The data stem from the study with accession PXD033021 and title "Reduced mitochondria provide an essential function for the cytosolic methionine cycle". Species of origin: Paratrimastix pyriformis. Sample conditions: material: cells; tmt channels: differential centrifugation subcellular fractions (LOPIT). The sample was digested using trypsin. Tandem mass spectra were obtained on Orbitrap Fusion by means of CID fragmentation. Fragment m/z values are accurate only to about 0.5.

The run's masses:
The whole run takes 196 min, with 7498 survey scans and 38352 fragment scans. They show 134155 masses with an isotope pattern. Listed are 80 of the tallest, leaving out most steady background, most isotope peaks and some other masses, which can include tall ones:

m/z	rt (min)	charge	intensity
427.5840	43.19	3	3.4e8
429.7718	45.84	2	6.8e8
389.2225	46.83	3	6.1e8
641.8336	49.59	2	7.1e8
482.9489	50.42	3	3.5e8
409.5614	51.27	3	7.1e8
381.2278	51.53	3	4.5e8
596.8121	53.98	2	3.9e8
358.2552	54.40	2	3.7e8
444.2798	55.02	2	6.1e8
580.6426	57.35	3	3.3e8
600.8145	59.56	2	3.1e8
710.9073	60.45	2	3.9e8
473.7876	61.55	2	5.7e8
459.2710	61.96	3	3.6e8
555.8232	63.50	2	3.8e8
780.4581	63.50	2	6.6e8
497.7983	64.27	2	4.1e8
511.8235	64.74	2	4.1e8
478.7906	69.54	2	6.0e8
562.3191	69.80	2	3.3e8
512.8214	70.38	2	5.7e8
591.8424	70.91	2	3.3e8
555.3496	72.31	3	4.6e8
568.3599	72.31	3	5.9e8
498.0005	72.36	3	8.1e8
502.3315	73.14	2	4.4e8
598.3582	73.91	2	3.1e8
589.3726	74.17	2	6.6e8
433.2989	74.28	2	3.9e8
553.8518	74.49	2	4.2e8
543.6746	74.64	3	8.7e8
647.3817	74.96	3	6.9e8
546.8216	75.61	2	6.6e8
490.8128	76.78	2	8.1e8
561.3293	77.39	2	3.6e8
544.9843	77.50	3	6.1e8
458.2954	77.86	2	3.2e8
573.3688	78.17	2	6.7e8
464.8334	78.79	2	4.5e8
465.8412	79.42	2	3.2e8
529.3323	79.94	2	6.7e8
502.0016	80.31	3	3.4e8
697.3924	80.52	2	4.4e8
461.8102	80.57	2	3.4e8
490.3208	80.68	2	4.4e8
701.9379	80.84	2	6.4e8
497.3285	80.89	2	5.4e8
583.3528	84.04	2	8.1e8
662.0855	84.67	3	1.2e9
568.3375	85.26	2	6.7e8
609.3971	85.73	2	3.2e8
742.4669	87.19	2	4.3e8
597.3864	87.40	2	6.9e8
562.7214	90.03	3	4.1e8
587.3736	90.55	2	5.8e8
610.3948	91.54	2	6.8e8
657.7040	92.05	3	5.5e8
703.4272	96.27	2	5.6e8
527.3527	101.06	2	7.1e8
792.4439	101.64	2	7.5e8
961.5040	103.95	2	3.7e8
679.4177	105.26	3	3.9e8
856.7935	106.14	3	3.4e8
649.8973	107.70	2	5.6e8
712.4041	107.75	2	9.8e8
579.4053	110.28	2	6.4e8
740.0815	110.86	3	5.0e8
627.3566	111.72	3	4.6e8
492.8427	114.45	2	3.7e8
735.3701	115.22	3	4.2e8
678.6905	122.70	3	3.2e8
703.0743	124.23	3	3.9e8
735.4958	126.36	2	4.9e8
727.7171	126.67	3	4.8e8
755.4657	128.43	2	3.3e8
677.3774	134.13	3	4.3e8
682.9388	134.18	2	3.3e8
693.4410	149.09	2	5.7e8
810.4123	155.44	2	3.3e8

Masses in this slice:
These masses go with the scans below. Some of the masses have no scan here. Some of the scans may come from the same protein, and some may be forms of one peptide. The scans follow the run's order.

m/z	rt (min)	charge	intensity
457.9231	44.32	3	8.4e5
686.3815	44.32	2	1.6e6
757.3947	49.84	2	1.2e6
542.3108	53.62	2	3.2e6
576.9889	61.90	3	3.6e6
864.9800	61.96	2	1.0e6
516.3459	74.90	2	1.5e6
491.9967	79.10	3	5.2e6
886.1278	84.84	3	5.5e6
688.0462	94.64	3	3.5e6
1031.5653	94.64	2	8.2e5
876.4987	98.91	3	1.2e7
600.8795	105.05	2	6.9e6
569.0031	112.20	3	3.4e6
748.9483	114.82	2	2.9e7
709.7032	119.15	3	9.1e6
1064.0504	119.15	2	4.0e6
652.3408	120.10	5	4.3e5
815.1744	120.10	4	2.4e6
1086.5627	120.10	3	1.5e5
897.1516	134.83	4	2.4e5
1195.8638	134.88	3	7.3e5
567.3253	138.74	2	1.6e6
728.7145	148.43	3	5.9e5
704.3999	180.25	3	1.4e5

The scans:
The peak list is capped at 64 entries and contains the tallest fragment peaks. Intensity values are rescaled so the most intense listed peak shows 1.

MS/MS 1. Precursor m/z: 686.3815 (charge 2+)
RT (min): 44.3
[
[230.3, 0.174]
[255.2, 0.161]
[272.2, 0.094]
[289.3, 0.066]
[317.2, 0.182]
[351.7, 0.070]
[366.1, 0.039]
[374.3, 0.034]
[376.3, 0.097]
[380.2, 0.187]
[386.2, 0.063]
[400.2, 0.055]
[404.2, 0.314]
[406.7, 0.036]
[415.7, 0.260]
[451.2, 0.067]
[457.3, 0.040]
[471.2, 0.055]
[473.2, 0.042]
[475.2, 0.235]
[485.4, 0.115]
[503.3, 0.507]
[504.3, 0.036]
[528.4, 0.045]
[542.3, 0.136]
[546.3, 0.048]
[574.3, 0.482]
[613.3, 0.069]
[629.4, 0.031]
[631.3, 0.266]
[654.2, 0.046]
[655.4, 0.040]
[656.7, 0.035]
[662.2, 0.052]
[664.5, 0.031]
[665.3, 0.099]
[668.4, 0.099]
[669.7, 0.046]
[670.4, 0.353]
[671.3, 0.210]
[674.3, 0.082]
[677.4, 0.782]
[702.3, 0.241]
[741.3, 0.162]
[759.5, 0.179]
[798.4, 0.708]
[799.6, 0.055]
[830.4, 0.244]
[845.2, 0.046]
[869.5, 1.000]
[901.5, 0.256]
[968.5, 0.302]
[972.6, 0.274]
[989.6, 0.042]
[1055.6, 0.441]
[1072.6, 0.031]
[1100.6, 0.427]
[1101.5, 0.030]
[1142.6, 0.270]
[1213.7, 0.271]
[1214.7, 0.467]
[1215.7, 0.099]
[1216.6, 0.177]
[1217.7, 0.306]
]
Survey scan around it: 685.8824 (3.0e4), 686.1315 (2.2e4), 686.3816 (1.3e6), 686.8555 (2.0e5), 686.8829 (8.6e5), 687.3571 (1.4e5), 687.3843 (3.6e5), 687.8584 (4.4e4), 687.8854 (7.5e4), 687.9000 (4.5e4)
Leading candidate: [TMT6plex]-SSVAGAGAAAQPR
Confidence: very high, 99%
From: Mitogen-activated protein kinase (PAPYR_4431, A0ABQ8UNS7)
Explained peaks: 255.2 [y2-NH3], 272.2 [y2], 289.3 [a1], 317.2 [b1], 376.3 [a2], 386.2 [b2-H2O], 400.2 [y3], 404.2 [b2], 471.2 [y4], 475.2 [a3], 503.3 [b3], 504.3 [b3 isotope], 528.4 [y12^2], 542.3 [y5], 546.3 [a4], 574.3 [b4], 631.3 [b5], 670.4 [y7], 677.4 [parent-H2O^2], 702.3 [b6], 741.3 [y8 or b7-H2O], 759.5 [b7], 798.4 [y9], 799.6 [y9 isotope], 830.4 [b8], 869.5 [y10], 901.5 [b9], 968.5 [y11], 972.6 [b10], 1055.6 [y12], 1072.6 [a11], 1100.6 [b11], 1101.5 [b11 isotope]

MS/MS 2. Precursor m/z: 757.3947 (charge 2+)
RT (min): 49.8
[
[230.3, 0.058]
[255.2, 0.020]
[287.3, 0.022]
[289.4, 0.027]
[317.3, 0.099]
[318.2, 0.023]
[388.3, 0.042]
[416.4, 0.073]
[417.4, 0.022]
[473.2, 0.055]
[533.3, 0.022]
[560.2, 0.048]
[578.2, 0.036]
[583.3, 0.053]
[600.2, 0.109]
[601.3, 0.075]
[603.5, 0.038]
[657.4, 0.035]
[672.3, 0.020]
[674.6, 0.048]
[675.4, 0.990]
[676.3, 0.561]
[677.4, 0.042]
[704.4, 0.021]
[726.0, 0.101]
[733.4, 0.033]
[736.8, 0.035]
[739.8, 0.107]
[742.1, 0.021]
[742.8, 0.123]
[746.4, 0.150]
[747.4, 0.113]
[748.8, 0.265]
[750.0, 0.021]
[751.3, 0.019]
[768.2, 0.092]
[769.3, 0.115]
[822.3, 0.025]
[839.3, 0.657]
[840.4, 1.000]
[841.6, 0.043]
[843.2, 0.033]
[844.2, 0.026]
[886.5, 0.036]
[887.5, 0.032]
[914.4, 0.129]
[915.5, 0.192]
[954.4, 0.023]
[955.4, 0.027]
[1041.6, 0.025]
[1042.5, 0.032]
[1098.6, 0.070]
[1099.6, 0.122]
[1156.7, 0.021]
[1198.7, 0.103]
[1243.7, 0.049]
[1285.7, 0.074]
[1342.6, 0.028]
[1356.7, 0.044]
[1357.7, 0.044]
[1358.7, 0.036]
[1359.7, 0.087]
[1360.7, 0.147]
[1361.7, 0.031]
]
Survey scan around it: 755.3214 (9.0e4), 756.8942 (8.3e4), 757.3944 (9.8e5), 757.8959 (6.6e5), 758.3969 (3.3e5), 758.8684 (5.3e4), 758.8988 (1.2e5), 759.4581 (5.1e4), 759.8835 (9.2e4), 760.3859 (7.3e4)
Leading candidate: [TMT6plex]-SVGSDAPAPGSSPR
Confidence: very high, 99%
From: RRM domain-containing protein (PAPYR_5114, A0ABQ8UIK3)
Explained peaks: 255.2 [y2-NH3], 317.3 [b1], 388.3 [a2], 416.4 [b2], 417.4 [b2 isotope], 473.2 [b3], 560.2 [b4], 583.3 [y6-NH3], 600.2 [y6], 657.4 [b5-H2O], 675.4 [b5], 676.3 [b5 isotope], 746.4 [b6], 768.2 [y8], 839.3 [y9], 843.2 [b7], 886.5 [a8], 914.4 [b8], 954.4 [y10], 1041.6 [y11], 1098.6 [y12]

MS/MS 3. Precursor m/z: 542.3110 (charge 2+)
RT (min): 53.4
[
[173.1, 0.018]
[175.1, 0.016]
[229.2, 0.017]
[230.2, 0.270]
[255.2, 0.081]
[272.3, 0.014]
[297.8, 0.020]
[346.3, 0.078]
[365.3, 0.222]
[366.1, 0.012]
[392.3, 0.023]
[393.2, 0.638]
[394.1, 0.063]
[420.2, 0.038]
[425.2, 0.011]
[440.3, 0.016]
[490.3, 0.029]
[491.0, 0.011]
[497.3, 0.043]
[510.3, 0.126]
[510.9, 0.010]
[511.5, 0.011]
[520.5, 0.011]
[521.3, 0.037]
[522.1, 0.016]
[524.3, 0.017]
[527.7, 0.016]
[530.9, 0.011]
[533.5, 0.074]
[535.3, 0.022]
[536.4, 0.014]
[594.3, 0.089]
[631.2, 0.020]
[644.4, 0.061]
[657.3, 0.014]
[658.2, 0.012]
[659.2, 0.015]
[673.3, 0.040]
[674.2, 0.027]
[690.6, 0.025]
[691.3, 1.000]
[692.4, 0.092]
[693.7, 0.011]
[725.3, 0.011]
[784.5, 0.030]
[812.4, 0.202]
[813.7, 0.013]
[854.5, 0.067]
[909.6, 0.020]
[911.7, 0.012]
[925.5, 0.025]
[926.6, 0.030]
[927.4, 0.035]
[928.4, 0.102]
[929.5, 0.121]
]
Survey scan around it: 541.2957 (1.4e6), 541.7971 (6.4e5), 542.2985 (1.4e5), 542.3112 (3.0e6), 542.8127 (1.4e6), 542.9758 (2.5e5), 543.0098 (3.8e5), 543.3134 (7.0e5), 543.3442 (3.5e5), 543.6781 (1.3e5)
Leading candidate: [TMT6plex]-YPPGPAPR
Confidence: very high, 99%
From: RRM domain-containing protein (PAPYR_5114, A0ABQ8UIK3)
Explained peaks: 255.2 [y2-NH3], 297.8 [y6^2], 346.3 [y7^2], 365.3 [a1], 393.2 [b1], 394.1 [b1 isotope], 490.3 [b2], 497.3 [y5], 533.5 [parent-H2O^2], 594.3 [y6], 644.4 [b4], 673.3 [y7-H2O], 691.3 [y7], 692.4 [y7 isotope], 784.5 [a6], 812.4 [b6]

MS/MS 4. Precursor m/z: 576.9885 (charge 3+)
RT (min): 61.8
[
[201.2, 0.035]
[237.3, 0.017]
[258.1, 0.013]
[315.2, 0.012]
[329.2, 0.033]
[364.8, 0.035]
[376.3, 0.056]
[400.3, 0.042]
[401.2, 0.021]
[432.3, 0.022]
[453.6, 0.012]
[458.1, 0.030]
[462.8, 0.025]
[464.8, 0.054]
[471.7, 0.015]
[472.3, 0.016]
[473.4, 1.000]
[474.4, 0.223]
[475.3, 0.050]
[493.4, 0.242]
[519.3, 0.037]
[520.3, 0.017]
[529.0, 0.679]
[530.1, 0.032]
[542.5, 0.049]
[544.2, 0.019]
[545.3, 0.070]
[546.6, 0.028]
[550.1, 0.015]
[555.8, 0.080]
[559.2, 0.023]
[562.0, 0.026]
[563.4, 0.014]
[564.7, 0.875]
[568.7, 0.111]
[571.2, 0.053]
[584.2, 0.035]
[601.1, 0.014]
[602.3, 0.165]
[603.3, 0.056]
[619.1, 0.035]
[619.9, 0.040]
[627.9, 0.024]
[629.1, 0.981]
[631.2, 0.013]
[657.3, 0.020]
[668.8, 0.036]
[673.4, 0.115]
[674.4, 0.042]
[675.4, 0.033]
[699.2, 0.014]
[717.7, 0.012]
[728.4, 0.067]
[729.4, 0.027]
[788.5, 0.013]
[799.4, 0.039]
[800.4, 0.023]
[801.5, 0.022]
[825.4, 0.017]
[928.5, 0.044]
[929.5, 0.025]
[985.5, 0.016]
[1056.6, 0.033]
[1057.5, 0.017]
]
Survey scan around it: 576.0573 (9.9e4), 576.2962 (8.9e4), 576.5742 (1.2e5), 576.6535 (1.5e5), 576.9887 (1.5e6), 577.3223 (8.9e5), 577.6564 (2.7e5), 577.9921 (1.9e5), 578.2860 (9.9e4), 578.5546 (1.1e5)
Leading candidate: [TMT6plex]-TTPAGAAEGAAEPK[TMT6plex]
Confidence: very high, 99%
From: DNA polymerase delta subunit 3 (PAPYR_3046, A0ABQ8UPN7)
Explained peaks: 376.3 [y1], 400.3 [b7^2], 432.3 [b2], 464.8 [b8^2], 473.4 [y2], 474.4 [y2 isotope], 493.4 [b9^2], 529.0 [b10^2], 564.7 [b11^2], 602.3 [y3], 603.3 [y3 isotope], 619.9 [b12-H2O^2], 629.1 [b12^2], 673.4 [y4], 674.4 [y4 isotope], 728.4 [b6], 729.4 [b6 isotope], 799.4 [b7], 800.4 [b7 isotope], 928.5 [b8], 929.5 [b8 isotope], 985.5 [b9], 1056.6 [b10], 1057.5 [b10 isotope]

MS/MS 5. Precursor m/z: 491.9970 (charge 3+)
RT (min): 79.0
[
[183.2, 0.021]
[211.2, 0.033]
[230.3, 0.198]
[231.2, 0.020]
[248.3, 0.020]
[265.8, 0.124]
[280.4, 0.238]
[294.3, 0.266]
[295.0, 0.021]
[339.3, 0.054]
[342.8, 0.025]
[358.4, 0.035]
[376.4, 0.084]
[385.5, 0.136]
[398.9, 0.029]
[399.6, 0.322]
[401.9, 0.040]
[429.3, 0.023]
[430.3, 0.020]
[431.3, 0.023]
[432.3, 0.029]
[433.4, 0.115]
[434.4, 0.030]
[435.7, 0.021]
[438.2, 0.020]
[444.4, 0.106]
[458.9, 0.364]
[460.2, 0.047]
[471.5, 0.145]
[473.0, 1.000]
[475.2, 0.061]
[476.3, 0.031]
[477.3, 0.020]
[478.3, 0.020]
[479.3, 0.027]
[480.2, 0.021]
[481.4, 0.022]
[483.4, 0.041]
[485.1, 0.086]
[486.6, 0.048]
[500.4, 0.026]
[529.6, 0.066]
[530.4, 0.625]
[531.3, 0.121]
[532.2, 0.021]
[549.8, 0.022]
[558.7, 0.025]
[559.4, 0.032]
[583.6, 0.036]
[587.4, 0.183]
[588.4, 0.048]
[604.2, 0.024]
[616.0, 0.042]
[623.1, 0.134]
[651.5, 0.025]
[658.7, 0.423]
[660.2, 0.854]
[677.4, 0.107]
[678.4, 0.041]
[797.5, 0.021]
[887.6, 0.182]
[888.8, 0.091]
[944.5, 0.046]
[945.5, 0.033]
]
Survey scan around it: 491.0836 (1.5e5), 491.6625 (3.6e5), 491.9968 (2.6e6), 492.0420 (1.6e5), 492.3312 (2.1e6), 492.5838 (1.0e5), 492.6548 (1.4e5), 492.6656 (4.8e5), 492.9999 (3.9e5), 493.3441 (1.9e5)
Leading candidate: [TMT6plex]-K[TMT6plex]PLFPGK[TMT6plex]
Confidence: very high, 99%
From: Mitogen-activated protein kinase (PAPYR_4431, A0ABQ8UNS7)
Explained peaks: 265.8 [y3^2], 294.3 [b1^2], 339.3 [y4^2], 342.8 [b2^2], 376.4 [y1], 399.6 [b3^2], 433.4 [y2], 434.4 [y2 isotope], 444.4 [y6^2], 473.0 [b4^2], 530.4 [y3], 531.3 [y3 isotope], 549.8 [b6^2], 559.4 [a1], 587.4 [b1], 588.4 [b1 isotope], 677.4 [y4], 678.4 [y4 isotope], 797.5 [b3], 887.6 [y6], 888.8 [y6 isotope]

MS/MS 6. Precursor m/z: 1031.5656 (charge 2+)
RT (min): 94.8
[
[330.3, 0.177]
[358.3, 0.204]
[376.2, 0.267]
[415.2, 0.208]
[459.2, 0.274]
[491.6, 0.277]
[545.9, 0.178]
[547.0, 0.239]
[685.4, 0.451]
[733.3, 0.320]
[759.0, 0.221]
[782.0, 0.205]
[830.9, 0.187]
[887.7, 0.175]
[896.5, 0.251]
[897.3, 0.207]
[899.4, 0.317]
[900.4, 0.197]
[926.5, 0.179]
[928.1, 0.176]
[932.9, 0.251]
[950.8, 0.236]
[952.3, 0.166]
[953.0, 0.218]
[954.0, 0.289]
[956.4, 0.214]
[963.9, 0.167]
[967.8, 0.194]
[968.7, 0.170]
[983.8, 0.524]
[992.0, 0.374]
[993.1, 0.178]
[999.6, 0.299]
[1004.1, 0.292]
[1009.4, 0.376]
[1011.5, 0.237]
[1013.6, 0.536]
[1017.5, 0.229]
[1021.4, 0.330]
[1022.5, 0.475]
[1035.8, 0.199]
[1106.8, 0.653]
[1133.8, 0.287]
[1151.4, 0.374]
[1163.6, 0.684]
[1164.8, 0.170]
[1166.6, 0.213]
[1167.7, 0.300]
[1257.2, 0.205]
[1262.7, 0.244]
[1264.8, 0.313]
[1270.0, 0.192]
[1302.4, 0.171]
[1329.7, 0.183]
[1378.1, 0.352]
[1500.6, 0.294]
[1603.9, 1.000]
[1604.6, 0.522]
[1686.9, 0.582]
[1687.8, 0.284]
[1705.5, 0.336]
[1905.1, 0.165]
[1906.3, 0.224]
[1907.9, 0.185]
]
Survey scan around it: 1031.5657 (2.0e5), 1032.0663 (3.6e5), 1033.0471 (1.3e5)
Leading candidate: [TMT6plex]-QTPEITGPIYGNADK[TMT6plex]
Confidence: very high, 99%
From: L-type lectin-like domain-containing protein (PAPYR_3401, A0ABQ8URN2)
Explained peaks: 330.3 [a1], 358.3 [b1 or y1-H2O], 376.2 [y1], 459.2 [b2], 685.4 [b4], 733.3 [y5], 896.5 [y6], 899.4 [b6], 900.4 [b6 isotope], 956.4 [b7], 1009.4 [y7], 1022.5 [parent-H2O^2], 1106.8 [y8], 1163.6 [y9], 1164.8 [y9 isotope], 1166.6 [b9], 1264.8 [y10], 1329.7 [b10], 1378.1 [y11], 1500.6 [b12], 1603.9 [y13], 1686.9 [b14], 1687.8 [b14 isotope]

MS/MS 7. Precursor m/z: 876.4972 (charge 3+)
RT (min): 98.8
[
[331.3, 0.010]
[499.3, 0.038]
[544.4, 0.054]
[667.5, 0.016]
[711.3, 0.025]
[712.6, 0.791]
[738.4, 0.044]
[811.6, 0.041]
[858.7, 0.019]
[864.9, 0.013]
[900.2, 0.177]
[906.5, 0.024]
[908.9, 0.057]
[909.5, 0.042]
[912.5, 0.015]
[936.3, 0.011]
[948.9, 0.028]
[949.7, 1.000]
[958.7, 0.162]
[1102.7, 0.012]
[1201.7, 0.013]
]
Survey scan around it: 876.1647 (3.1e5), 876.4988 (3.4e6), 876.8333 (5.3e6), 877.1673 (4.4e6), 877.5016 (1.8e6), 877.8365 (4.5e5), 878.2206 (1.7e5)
Leading candidate: [TMT6plex]-LDSQQTSIPPPPPPPELGPAK[TMT6plex] as its M+3 isotope
Confidence: low, 60%
Also possible: [TMT6plex]-PC[Carbamidomethyl]PPRPPATPSPPPLAPPAARPR as its M+1 isotope (very low, 10%)
More than one peptide fits the precursor and some of the fragments.
From: Disheveled-associated activator of morphogenesis 1 (PAPYR_9395, A0ABQ8U8J3), if the peptide is right
Explained peaks under the best match: 544.4 [y3]

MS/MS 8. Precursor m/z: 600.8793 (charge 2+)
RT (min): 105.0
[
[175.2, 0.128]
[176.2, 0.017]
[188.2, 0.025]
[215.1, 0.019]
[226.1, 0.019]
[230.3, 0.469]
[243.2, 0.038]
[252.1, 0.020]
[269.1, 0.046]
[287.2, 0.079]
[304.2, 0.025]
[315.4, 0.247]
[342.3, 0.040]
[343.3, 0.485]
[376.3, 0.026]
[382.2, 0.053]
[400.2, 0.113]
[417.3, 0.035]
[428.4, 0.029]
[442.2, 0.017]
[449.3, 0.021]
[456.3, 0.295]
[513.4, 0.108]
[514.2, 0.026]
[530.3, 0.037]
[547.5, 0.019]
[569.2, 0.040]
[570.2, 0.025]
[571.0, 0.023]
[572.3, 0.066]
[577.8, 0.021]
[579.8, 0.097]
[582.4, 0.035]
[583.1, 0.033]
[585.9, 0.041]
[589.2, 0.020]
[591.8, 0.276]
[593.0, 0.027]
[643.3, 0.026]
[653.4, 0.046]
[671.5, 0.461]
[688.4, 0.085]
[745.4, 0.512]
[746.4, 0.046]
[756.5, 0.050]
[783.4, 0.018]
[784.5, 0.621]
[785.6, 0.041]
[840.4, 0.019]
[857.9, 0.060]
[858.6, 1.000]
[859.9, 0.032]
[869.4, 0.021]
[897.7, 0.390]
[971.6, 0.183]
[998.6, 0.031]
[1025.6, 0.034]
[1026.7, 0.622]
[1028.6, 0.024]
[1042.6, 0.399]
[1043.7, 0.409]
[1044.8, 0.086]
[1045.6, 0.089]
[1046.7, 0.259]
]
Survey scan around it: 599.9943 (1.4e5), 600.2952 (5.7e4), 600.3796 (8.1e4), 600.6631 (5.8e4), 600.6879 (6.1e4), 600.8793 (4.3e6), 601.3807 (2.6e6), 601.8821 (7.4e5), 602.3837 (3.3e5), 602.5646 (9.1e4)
Leading candidate: [TMT6plex]-ILGSAILER
Confidence: very high, 99%
From: Crossover junction endonuclease MUS81 (PAPYR_3849, A0ABQ8UMU9)
Explained peaks: 175.2 [y1], 287.2 [y2-NH3], 304.2 [y2], 315.4 [a1], 343.3 [b1], 400.2 [y3-NH3], 417.3 [y3], 428.4 [a2], 456.3 [b2], 513.4 [b3], 514.2 [b3 isotope], 530.3 [y4], 582.4 [b4-H2O], 591.8 [parent-H2O^2], 653.4 [b5-H2O], 671.5 [b5], 688.4 [y6], 745.4 [y7], 746.4 [y7 isotope], 756.5 [a6], 784.5 [b6], 785.6 [b6 isotope], 858.6 [y8], 897.7 [b7], 1026.7 [b8]

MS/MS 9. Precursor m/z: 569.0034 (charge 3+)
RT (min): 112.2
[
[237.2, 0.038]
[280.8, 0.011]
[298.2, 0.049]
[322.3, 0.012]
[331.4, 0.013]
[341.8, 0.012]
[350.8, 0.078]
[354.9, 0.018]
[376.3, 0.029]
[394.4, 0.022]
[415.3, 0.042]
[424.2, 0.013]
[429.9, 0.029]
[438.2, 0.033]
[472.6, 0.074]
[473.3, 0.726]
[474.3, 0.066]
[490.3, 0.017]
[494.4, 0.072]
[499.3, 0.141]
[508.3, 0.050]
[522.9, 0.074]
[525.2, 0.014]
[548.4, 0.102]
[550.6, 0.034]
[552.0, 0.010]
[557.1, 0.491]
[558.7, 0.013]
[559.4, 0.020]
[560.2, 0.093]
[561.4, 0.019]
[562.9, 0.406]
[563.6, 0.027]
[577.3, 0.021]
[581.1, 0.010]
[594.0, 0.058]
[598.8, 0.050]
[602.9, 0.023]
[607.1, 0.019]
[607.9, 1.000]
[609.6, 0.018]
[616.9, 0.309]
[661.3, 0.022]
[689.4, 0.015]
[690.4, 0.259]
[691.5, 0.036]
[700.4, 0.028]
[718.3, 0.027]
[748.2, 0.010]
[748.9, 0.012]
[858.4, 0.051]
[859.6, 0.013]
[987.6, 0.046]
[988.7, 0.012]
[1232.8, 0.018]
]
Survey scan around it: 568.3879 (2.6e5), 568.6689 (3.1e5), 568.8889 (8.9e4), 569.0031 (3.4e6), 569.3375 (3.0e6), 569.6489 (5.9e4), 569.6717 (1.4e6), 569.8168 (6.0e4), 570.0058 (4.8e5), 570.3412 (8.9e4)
Leading candidate: [TMT6plex]-RAC[Carbamidomethyl]TAVRTSPK[TMT6plex]
Confidence: moderate, 65%
From: Disheveled-associated activator of morphogenesis 1 (PAPYR_9395, A0ABQ8U8J3), if the peptide is right
Explained peaks: 237.2 [y2^2], 376.3 [y1], 473.3 [y2], 474.3 [y2 isotope], 494.4 [y7^2], 522.9 [b7^2], 560.2 [y3], 561.4 [y3 isotope], 562.9 [parent-H2O^3], 607.9 [b9-H2O^2], 616.9 [b9^2], 661.3 [y4], 690.4 [a4], 700.4 [b4-H2O], 718.3 [b4], 987.6 [y7], 988.7 [y7 isotope]

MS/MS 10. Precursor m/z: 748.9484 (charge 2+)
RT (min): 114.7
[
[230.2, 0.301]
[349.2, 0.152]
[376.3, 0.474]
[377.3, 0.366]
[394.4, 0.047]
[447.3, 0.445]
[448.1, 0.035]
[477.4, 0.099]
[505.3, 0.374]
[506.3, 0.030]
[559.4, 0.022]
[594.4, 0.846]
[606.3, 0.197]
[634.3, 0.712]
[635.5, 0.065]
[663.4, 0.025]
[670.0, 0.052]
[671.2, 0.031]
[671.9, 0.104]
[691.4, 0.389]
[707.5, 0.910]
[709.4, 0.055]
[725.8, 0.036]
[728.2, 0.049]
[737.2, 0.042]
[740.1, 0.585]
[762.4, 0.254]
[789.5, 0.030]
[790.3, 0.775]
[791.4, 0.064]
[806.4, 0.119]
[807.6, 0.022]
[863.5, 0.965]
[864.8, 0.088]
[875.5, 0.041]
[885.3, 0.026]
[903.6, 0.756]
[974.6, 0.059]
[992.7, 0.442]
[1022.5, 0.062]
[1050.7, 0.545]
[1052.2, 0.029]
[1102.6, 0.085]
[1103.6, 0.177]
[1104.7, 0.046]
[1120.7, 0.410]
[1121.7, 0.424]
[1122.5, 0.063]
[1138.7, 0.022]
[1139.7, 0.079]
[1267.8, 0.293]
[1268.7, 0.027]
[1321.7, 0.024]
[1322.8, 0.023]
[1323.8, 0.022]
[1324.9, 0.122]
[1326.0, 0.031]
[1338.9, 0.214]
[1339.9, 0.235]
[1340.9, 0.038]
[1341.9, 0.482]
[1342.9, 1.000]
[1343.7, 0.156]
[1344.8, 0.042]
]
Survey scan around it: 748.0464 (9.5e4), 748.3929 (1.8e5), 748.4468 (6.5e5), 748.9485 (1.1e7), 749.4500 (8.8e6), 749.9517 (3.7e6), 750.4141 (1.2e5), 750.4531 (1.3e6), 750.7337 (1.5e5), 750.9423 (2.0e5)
Leading candidate: [TMT6plex]-LYQGIVM[Oxidation]AK[TMT6plex]
Confidence: low, 40%
Also possible: [TMT6plex]-LYQGVIM[Oxidation]AK[TMT6plex] (very low, 20%)
These differ by one swap of neighbours.
From: Uncharacterized protein (PAPYR_9691, A0ABQ8UBY2), if the peptide is right
Explained peaks under the best match: 376.3 [y1], 447.3 [y2], 448.1 [y2 isotope], 506.3 [b2], 594.4 [y3], 606.3 [a3], 634.3 [b3], 663.4 [a4], 691.4 [b4], 740.1 [parent-H2O^2], 789.5 [y5-NH3], 806.4 [y5], 807.6 [y5 isotope], 863.5 [y6], 903.6 [b6], 974.6 [y7-NH3], 1022.5 [a7], 1050.7 [b7], 1103.6 [b8-H2O], 1121.7 [b8], 1122.5 [b8 isotope]

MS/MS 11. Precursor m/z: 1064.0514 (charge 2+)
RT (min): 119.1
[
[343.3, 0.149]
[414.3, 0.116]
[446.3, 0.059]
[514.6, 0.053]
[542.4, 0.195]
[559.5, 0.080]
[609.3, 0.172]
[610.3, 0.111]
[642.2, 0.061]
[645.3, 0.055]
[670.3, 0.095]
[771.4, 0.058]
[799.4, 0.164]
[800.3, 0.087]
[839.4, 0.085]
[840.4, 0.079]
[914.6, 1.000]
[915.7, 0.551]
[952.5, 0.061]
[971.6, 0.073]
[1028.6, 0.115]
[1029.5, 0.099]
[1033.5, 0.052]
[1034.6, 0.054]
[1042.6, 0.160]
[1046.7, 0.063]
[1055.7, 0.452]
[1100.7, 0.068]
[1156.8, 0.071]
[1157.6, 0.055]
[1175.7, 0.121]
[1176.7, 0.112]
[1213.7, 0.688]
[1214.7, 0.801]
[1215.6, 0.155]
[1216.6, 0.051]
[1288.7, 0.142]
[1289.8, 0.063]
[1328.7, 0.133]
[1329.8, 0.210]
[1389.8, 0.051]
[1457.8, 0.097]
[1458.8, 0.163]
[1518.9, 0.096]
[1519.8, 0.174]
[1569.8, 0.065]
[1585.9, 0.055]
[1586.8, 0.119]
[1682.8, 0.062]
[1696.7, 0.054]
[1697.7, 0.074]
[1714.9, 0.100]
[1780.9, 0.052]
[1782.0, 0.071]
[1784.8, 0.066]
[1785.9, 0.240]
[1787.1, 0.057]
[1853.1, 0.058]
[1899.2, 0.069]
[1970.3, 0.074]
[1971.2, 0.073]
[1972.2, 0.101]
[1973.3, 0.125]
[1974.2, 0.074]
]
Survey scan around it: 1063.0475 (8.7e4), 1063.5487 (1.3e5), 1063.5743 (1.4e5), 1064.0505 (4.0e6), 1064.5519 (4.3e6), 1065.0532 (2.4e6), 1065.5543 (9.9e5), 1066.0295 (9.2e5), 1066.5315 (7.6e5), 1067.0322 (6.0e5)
Leading candidate: [TMT6plex]-LAQQEDGGFLTEYVATR
Confidence: very high, 99%
From: Mitogen-activated protein kinase (PAPYR_4431, A0ABQ8UNS7)
Explained peaks: 343.3 [b1], 414.3 [b2], 446.3 [y4], 514.6 [a3], 542.4 [b3], 609.3 [y5], 670.3 [b4], 771.4 [a5], 799.4 [b5], 800.3 [b5 isotope], 839.4 [y7], 914.6 [b6], 915.7 [b6 isotope], 952.5 [y8], 971.6 [b7], 1028.6 [b8], 1175.7 [b9], 1176.7 [b9 isotope], 1213.7 [y11], 1288.7 [b10], 1289.8 [b10 isotope], 1328.7 [y12], 1389.8 [b11], 1457.8 [y13], 1518.9 [b12], 1585.9 [y14], 1696.7 [y15-NH3], 1780.9 [b14], 1782.0 [b14 isotope], 1784.8 [y16]

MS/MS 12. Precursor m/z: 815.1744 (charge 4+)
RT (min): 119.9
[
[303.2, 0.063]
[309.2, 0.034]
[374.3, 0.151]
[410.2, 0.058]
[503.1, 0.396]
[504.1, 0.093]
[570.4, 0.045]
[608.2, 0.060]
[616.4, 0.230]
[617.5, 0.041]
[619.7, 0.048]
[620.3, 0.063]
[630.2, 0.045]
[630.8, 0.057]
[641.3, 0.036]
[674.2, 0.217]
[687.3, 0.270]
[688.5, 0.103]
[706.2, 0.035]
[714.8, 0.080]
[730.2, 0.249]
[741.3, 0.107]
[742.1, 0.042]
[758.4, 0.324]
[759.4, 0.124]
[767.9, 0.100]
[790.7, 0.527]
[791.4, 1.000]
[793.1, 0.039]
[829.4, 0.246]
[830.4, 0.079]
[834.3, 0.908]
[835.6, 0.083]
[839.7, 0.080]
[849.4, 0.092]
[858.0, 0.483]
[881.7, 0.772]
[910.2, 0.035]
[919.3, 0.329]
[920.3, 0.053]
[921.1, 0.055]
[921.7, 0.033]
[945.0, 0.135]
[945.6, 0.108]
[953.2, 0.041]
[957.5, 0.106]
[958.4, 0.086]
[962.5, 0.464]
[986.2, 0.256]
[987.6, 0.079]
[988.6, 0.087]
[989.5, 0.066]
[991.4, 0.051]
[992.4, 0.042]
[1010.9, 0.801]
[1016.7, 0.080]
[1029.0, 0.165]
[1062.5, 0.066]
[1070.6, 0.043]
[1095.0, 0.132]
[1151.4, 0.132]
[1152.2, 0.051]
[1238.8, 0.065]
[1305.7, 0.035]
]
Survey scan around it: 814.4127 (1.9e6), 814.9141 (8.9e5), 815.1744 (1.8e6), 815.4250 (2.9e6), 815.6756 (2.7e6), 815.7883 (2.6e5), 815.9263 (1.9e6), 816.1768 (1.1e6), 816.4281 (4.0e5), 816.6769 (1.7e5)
Leading candidate: [TMT6plex]-FHPEAALEHGYVPPNMPALQAAALEAQR
Confidence: very high, 99%
From: Mitogen-activated protein kinase (PAPYR_4431, A0ABQ8UNS7)
Explained peaks: 303.2 [y2], 374.3 [y3], 503.1 [y4], 504.1 [y4 isotope], 616.4 [y5], 617.5 [y5 isotope], 674.2 [b16^3], 687.3 [y6], 688.5 [y6 isotope], 730.2 [b18^3], 741.3 [b11^2 or y7-NH3], 758.4 [y7], 759.4 [y7 isotope], 767.9 [b19^3], 790.7 [y15^2 or b12^2], 829.4 [y8], 830.4 [y8 isotope], 834.3 [b21^3], 839.7 [y16^2 or b13^2], 858.0 [b22^3], 881.7 [b23^3], 919.3 [b24^3], 945.0 [b15^2], 957.5 [y9], 962.5 [b25^3], 986.2 [b26^3], 1010.9 [b16^2], 1070.6 [y10], 1095.0 [b18^2], 1151.4 [b19^2], 1238.8 [y12]

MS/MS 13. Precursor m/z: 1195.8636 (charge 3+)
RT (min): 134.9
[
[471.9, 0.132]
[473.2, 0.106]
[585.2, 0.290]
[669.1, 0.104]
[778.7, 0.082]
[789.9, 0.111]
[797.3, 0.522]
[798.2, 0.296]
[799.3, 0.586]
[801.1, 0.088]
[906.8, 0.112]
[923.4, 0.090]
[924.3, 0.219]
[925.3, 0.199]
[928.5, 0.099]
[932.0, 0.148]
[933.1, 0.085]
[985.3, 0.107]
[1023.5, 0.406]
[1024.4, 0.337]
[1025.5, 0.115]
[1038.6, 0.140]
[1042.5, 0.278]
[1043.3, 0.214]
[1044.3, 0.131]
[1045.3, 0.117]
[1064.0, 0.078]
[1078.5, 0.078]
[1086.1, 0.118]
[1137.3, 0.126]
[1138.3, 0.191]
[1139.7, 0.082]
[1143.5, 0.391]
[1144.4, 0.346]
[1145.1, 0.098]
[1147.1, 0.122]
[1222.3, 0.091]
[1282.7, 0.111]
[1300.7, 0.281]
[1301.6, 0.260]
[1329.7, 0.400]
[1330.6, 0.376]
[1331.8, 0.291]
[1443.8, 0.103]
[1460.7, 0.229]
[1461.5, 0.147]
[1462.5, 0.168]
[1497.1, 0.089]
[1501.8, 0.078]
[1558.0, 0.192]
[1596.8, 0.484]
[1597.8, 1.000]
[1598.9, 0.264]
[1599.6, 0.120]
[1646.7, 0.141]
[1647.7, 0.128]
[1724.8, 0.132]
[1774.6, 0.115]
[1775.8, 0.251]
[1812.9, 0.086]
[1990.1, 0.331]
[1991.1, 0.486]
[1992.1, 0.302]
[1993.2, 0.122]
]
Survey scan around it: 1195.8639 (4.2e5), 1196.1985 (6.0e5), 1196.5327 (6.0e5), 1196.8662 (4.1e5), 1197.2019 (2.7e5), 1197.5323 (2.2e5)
Leading candidate: [TMT6plex]-QDC[Carbamidomethyl]SGFVNYC[Carbamidomethyl]WQSGAPGIWTGGMPDIC[Carbamidomethyl]HR
Confidence: very high, 99%
From: Uncharacterized protein (PAPYR_1808, A0ABQ8URD1)
Explained peaks: 473.2 [b2], 585.2 [y4], 789.9 [y14-H2O^2], 797.3 [y6], 798.2 [y6 isotope], 799.3 [y14^2], 906.8 [y17^2], 924.3 [b6], 928.5 [y7], 985.3 [y8 or y26^3], 1023.5 [b7], 1038.6 [y27^3], 1042.5 [y9], 1043.3 [y9 isotope], 1143.5 [y10], 1144.4 [y10 isotope], 1222.3 [b19^2], 1300.7 [b9], 1301.6 [b9 isotope], 1329.7 [y11 or b22^2], 1443.8 [b24^2], 1460.7 [b10], 1558.0 [b26^2], 1596.8 [y14], 1646.7 [b11], 1647.7 [b11 isotope], 1724.8 [y16], 1774.6 [b12], 1990.1 [b15], 1991.1 [b15 isotope]

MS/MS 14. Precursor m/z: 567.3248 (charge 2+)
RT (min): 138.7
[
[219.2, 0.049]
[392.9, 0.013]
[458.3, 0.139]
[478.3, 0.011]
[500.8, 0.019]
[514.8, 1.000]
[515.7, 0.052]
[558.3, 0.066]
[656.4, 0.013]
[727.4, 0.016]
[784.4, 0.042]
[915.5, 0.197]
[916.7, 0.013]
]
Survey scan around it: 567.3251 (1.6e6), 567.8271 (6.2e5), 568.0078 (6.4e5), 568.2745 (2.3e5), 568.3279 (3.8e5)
Leading candidate: [TMT6plex]-ALEIAGMIS
Confidence: very high, 99%
From: RRM domain-containing protein (PAPYR_5114, A0ABQ8UIK3)
Explained peaks: 219.2 [y2], 558.3 [parent-H2O^2], 656.4 [b4], 727.4 [b5], 784.4 [b6], 915.5 [b7], 916.7 [b7 isotope]

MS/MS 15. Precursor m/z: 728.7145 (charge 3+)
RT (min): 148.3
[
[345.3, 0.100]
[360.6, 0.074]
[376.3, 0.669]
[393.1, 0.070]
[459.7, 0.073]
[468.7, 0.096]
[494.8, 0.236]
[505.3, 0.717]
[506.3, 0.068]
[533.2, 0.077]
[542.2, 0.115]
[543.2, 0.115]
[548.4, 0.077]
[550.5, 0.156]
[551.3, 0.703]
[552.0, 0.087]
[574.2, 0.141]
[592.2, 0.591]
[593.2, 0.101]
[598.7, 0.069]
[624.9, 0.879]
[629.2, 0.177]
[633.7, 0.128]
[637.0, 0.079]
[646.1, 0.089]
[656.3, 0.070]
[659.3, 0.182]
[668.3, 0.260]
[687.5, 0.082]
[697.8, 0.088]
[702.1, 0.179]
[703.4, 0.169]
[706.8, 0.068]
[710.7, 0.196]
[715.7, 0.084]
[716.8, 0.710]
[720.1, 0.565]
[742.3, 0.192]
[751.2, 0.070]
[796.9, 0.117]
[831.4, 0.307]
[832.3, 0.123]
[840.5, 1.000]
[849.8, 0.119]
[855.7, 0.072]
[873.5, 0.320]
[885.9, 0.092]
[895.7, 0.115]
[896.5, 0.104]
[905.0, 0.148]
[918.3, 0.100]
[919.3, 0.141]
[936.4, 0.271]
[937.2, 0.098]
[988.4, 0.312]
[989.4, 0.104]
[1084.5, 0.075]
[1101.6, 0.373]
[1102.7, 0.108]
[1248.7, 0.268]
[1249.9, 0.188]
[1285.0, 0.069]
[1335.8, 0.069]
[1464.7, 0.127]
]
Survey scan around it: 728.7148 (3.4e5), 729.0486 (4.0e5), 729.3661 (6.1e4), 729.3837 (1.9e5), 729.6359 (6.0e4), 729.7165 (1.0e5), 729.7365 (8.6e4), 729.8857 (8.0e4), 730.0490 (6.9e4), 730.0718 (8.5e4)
Leading candidate: [TMT6plex]-DVGQLMDLFSEQSEK[TMT6plex]
Confidence: very high, 99%
From: Uncharacterized protein (PAPYR_7665, A0ABQ8UCE4)
Explained peaks: 360.6 [y4^2], 376.3 [y1], 468.7 [y6^2], 494.8 [b7^2], 505.3 [y2], 506.3 [y2 isotope], 533.2 [y7-H2O^2], 542.2 [y7^2 or b8-H2O^2], 551.3 [b8^2], 574.2 [y3-H2O], 592.2 [y3], 593.2 [y3 isotope], 598.7 [y8^2], 624.9 [b9^2], 629.2 [b4], 656.3 [y9^2], 659.3 [b10-H2O^2], 668.3 [b10^2], 703.4 [y4-NH3], 742.3 [b5], 796.9 [b12^2], 831.4 [b13-H2O^2 or y5-H2O], 840.5 [b13^2], 873.5 [b6], 905.0 [b14^2], 918.3 [y6-H2O], 936.4 [y6], 937.2 [y6 isotope], 988.4 [b7], 989.4 [b7 isotope], 1084.5 [b8-NH3], 1101.6 [b8], 1102.7 [b8 isotope], 1248.7 [b9], 1249.9 [b9 isotope], 1335.8 [b10], 1464.7 [b11]

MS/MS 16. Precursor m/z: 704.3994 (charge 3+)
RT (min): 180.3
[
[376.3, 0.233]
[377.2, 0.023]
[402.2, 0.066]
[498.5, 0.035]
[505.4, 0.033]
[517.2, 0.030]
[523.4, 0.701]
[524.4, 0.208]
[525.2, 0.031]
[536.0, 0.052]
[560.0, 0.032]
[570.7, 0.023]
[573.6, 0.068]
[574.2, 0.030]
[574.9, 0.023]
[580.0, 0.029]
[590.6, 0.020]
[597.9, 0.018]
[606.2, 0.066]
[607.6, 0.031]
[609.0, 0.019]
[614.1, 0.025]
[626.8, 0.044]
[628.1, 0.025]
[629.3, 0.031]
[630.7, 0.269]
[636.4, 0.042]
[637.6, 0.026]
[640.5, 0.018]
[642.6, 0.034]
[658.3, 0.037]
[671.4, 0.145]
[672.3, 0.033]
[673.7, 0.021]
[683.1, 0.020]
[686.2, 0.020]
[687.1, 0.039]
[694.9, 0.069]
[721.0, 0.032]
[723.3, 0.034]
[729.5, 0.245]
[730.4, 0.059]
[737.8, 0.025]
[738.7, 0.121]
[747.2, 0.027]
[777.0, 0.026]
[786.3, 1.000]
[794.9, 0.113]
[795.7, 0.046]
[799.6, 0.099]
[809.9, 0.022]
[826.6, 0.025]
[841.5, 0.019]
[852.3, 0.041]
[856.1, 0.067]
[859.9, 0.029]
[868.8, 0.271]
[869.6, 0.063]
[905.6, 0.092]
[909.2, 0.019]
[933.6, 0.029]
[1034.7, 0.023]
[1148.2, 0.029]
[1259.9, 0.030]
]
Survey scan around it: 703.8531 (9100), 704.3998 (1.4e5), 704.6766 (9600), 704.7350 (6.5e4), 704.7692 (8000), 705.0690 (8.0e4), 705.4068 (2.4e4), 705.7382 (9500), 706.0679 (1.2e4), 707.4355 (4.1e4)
Leading candidate: [TMT6plex]-GLTGAAMSDIIESLFK[TMT6plex]
Confidence: very high, 99%
From: Uncharacterized protein (PAPYR_7665, A0ABQ8UCE4)
Explained peaks: 376.3 [y1], 377.2 [y1 isotope], 505.4 [y2-H2O], 523.4 [y2], 524.4 [y2 isotope], 629.3 [b5], 630.7 [b11^2], 636.4 [y3], 694.9 [b12^2], 729.5 [b13-H2O^2], 738.7 [b13^2], 786.3 [b14-H2O^2], 794.9 [b14^2], 868.8 [b15^2], 1259.9 [b11]

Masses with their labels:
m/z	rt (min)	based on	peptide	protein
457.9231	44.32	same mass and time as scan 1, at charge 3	[TMT6plex]-SSVAGAGAAAQPR	Mitogen-activated protein kinase (A0ABQ8UNS7)
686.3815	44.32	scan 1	[TMT6plex]-SSVAGAGAAAQPR	Mitogen-activated protein kinase (A0ABQ8UNS7)
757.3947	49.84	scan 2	[TMT6plex]-SVGSDAPAPGSSPR	RRM domain-containing protein (A0ABQ8UIK3)
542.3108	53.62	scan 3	[TMT6plex]-YPPGPAPR	RRM domain-containing protein (A0ABQ8UIK3)
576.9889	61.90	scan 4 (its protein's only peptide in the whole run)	[TMT6plex]-TTPAGAAEGAAEPK[TMT6plex]	DNA polymerase delta subunit 3 (A0ABQ8UPN7) (rests on one peptide)
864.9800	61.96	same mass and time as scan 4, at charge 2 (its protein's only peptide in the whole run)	[TMT6plex]-TTPAGAAEGAAEPK[TMT6plex]	DNA polymerase delta subunit 3 (A0ABQ8UPN7) (rests on one peptide)
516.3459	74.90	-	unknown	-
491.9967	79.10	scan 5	[TMT6plex]-K[TMT6plex]PLFPGK[TMT6plex]	Mitogen-activated protein kinase (A0ABQ8UNS7)
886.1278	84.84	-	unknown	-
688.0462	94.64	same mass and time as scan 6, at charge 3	[TMT6plex]-QTPEITGPIYGNADK[TMT6plex]	L-type lectin-like domain-containing protein (A0ABQ8URN2)
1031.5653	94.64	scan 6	[TMT6plex]-QTPEITGPIYGNADK[TMT6plex]	L-type lectin-like domain-containing protein (A0ABQ8URN2)
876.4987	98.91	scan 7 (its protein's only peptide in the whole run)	[TMT6plex]-LDSQQTSIPPPPPPPELGPAK[TMT6plex] as its M+3 isotope (uncertain)	Disheveled-associated activator of morphogenesis 1 (A0ABQ8U8J3), if the peptide is right (rests on one peptide)
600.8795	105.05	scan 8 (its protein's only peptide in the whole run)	[TMT6plex]-ILGSAILER	Crossover junction endonuclease MUS81 (A0ABQ8UMU9) (rests on one peptide)
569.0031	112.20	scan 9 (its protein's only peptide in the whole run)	[TMT6plex]-RAC[Carbamidomethyl]TAVRTSPK[TMT6plex] (uncertain)	Disheveled-associated activator of morphogenesis 1 (A0ABQ8U8J3), if the peptide is right (rests on one peptide)
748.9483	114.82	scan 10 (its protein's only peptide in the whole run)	[TMT6plex]-LYQGIVM[Oxidation]AK[TMT6plex] (only a guess)	Uncharacterized protein (A0ABQ8UBY2), if the peptide is right (rests on one peptide)
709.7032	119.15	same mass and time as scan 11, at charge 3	[TMT6plex]-LAQQEDGGFLTEYVATR	Mitogen-activated protein kinase (A0ABQ8UNS7)
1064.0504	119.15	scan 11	[TMT6plex]-LAQQEDGGFLTEYVATR	Mitogen-activated protein kinase (A0ABQ8UNS7)
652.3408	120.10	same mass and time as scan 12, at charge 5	[TMT6plex]-FHPEAALEHGYVPPNMPALQAAALEAQR	Mitogen-activated protein kinase (A0ABQ8UNS7)
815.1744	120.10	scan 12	[TMT6plex]-FHPEAALEHGYVPPNMPALQAAALEAQR	Mitogen-activated protein kinase (A0ABQ8UNS7)
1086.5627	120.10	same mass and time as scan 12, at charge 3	[TMT6plex]-FHPEAALEHGYVPPNMPALQAAALEAQR	Mitogen-activated protein kinase (A0ABQ8UNS7)
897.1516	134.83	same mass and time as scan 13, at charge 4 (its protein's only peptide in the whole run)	[TMT6plex]-QDC[Carbamidomethyl]SGFVNYC[Carbamidomethyl]WQSGAPGIWTGGMPDIC[Carbamidomethyl]HR	Uncharacterized protein (A0ABQ8URD1) (rests on one peptide)
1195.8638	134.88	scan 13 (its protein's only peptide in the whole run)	[TMT6plex]-QDC[Carbamidomethyl]SGFVNYC[Carbamidomethyl]WQSGAPGIWTGGMPDIC[Carbamidomethyl]HR	Uncharacterized protein (A0ABQ8URD1) (rests on one peptide)
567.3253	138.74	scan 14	[TMT6plex]-ALEIAGMIS	RRM domain-containing protein (A0ABQ8UIK3)
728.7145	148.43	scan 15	[TMT6plex]-DVGQLMDLFSEQSEK[TMT6plex]	Uncharacterized protein (A0ABQ8UCE4)
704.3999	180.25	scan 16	[TMT6plex]-GLTGAAMSDIIESLFK[TMT6plex]	Uncharacterized protein (A0ABQ8UCE4)

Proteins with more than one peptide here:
- Scans 1, 5, 11 and 12: 4 peptides of Mitogen-activated protein kinase (PAPYR_4431, A0ABQ8UNS7). These scans cover residues 168-184, 218-224, 351-378 and 459-471 of its 495 residues.
- Scans 2, 3 and 14: 3 peptides of RRM domain-containing protein (PAPYR_5114, A0ABQ8UIK3). These scans cover residues 40-48, 132-145 and 528-535 of its 744 residues.
- Scans 15 and 16: 2 peptides of Uncharacterized protein (PAPYR_7665, A0ABQ8UCE4). These scans cover residues 51-65 and 841-856 of its 1352 residues.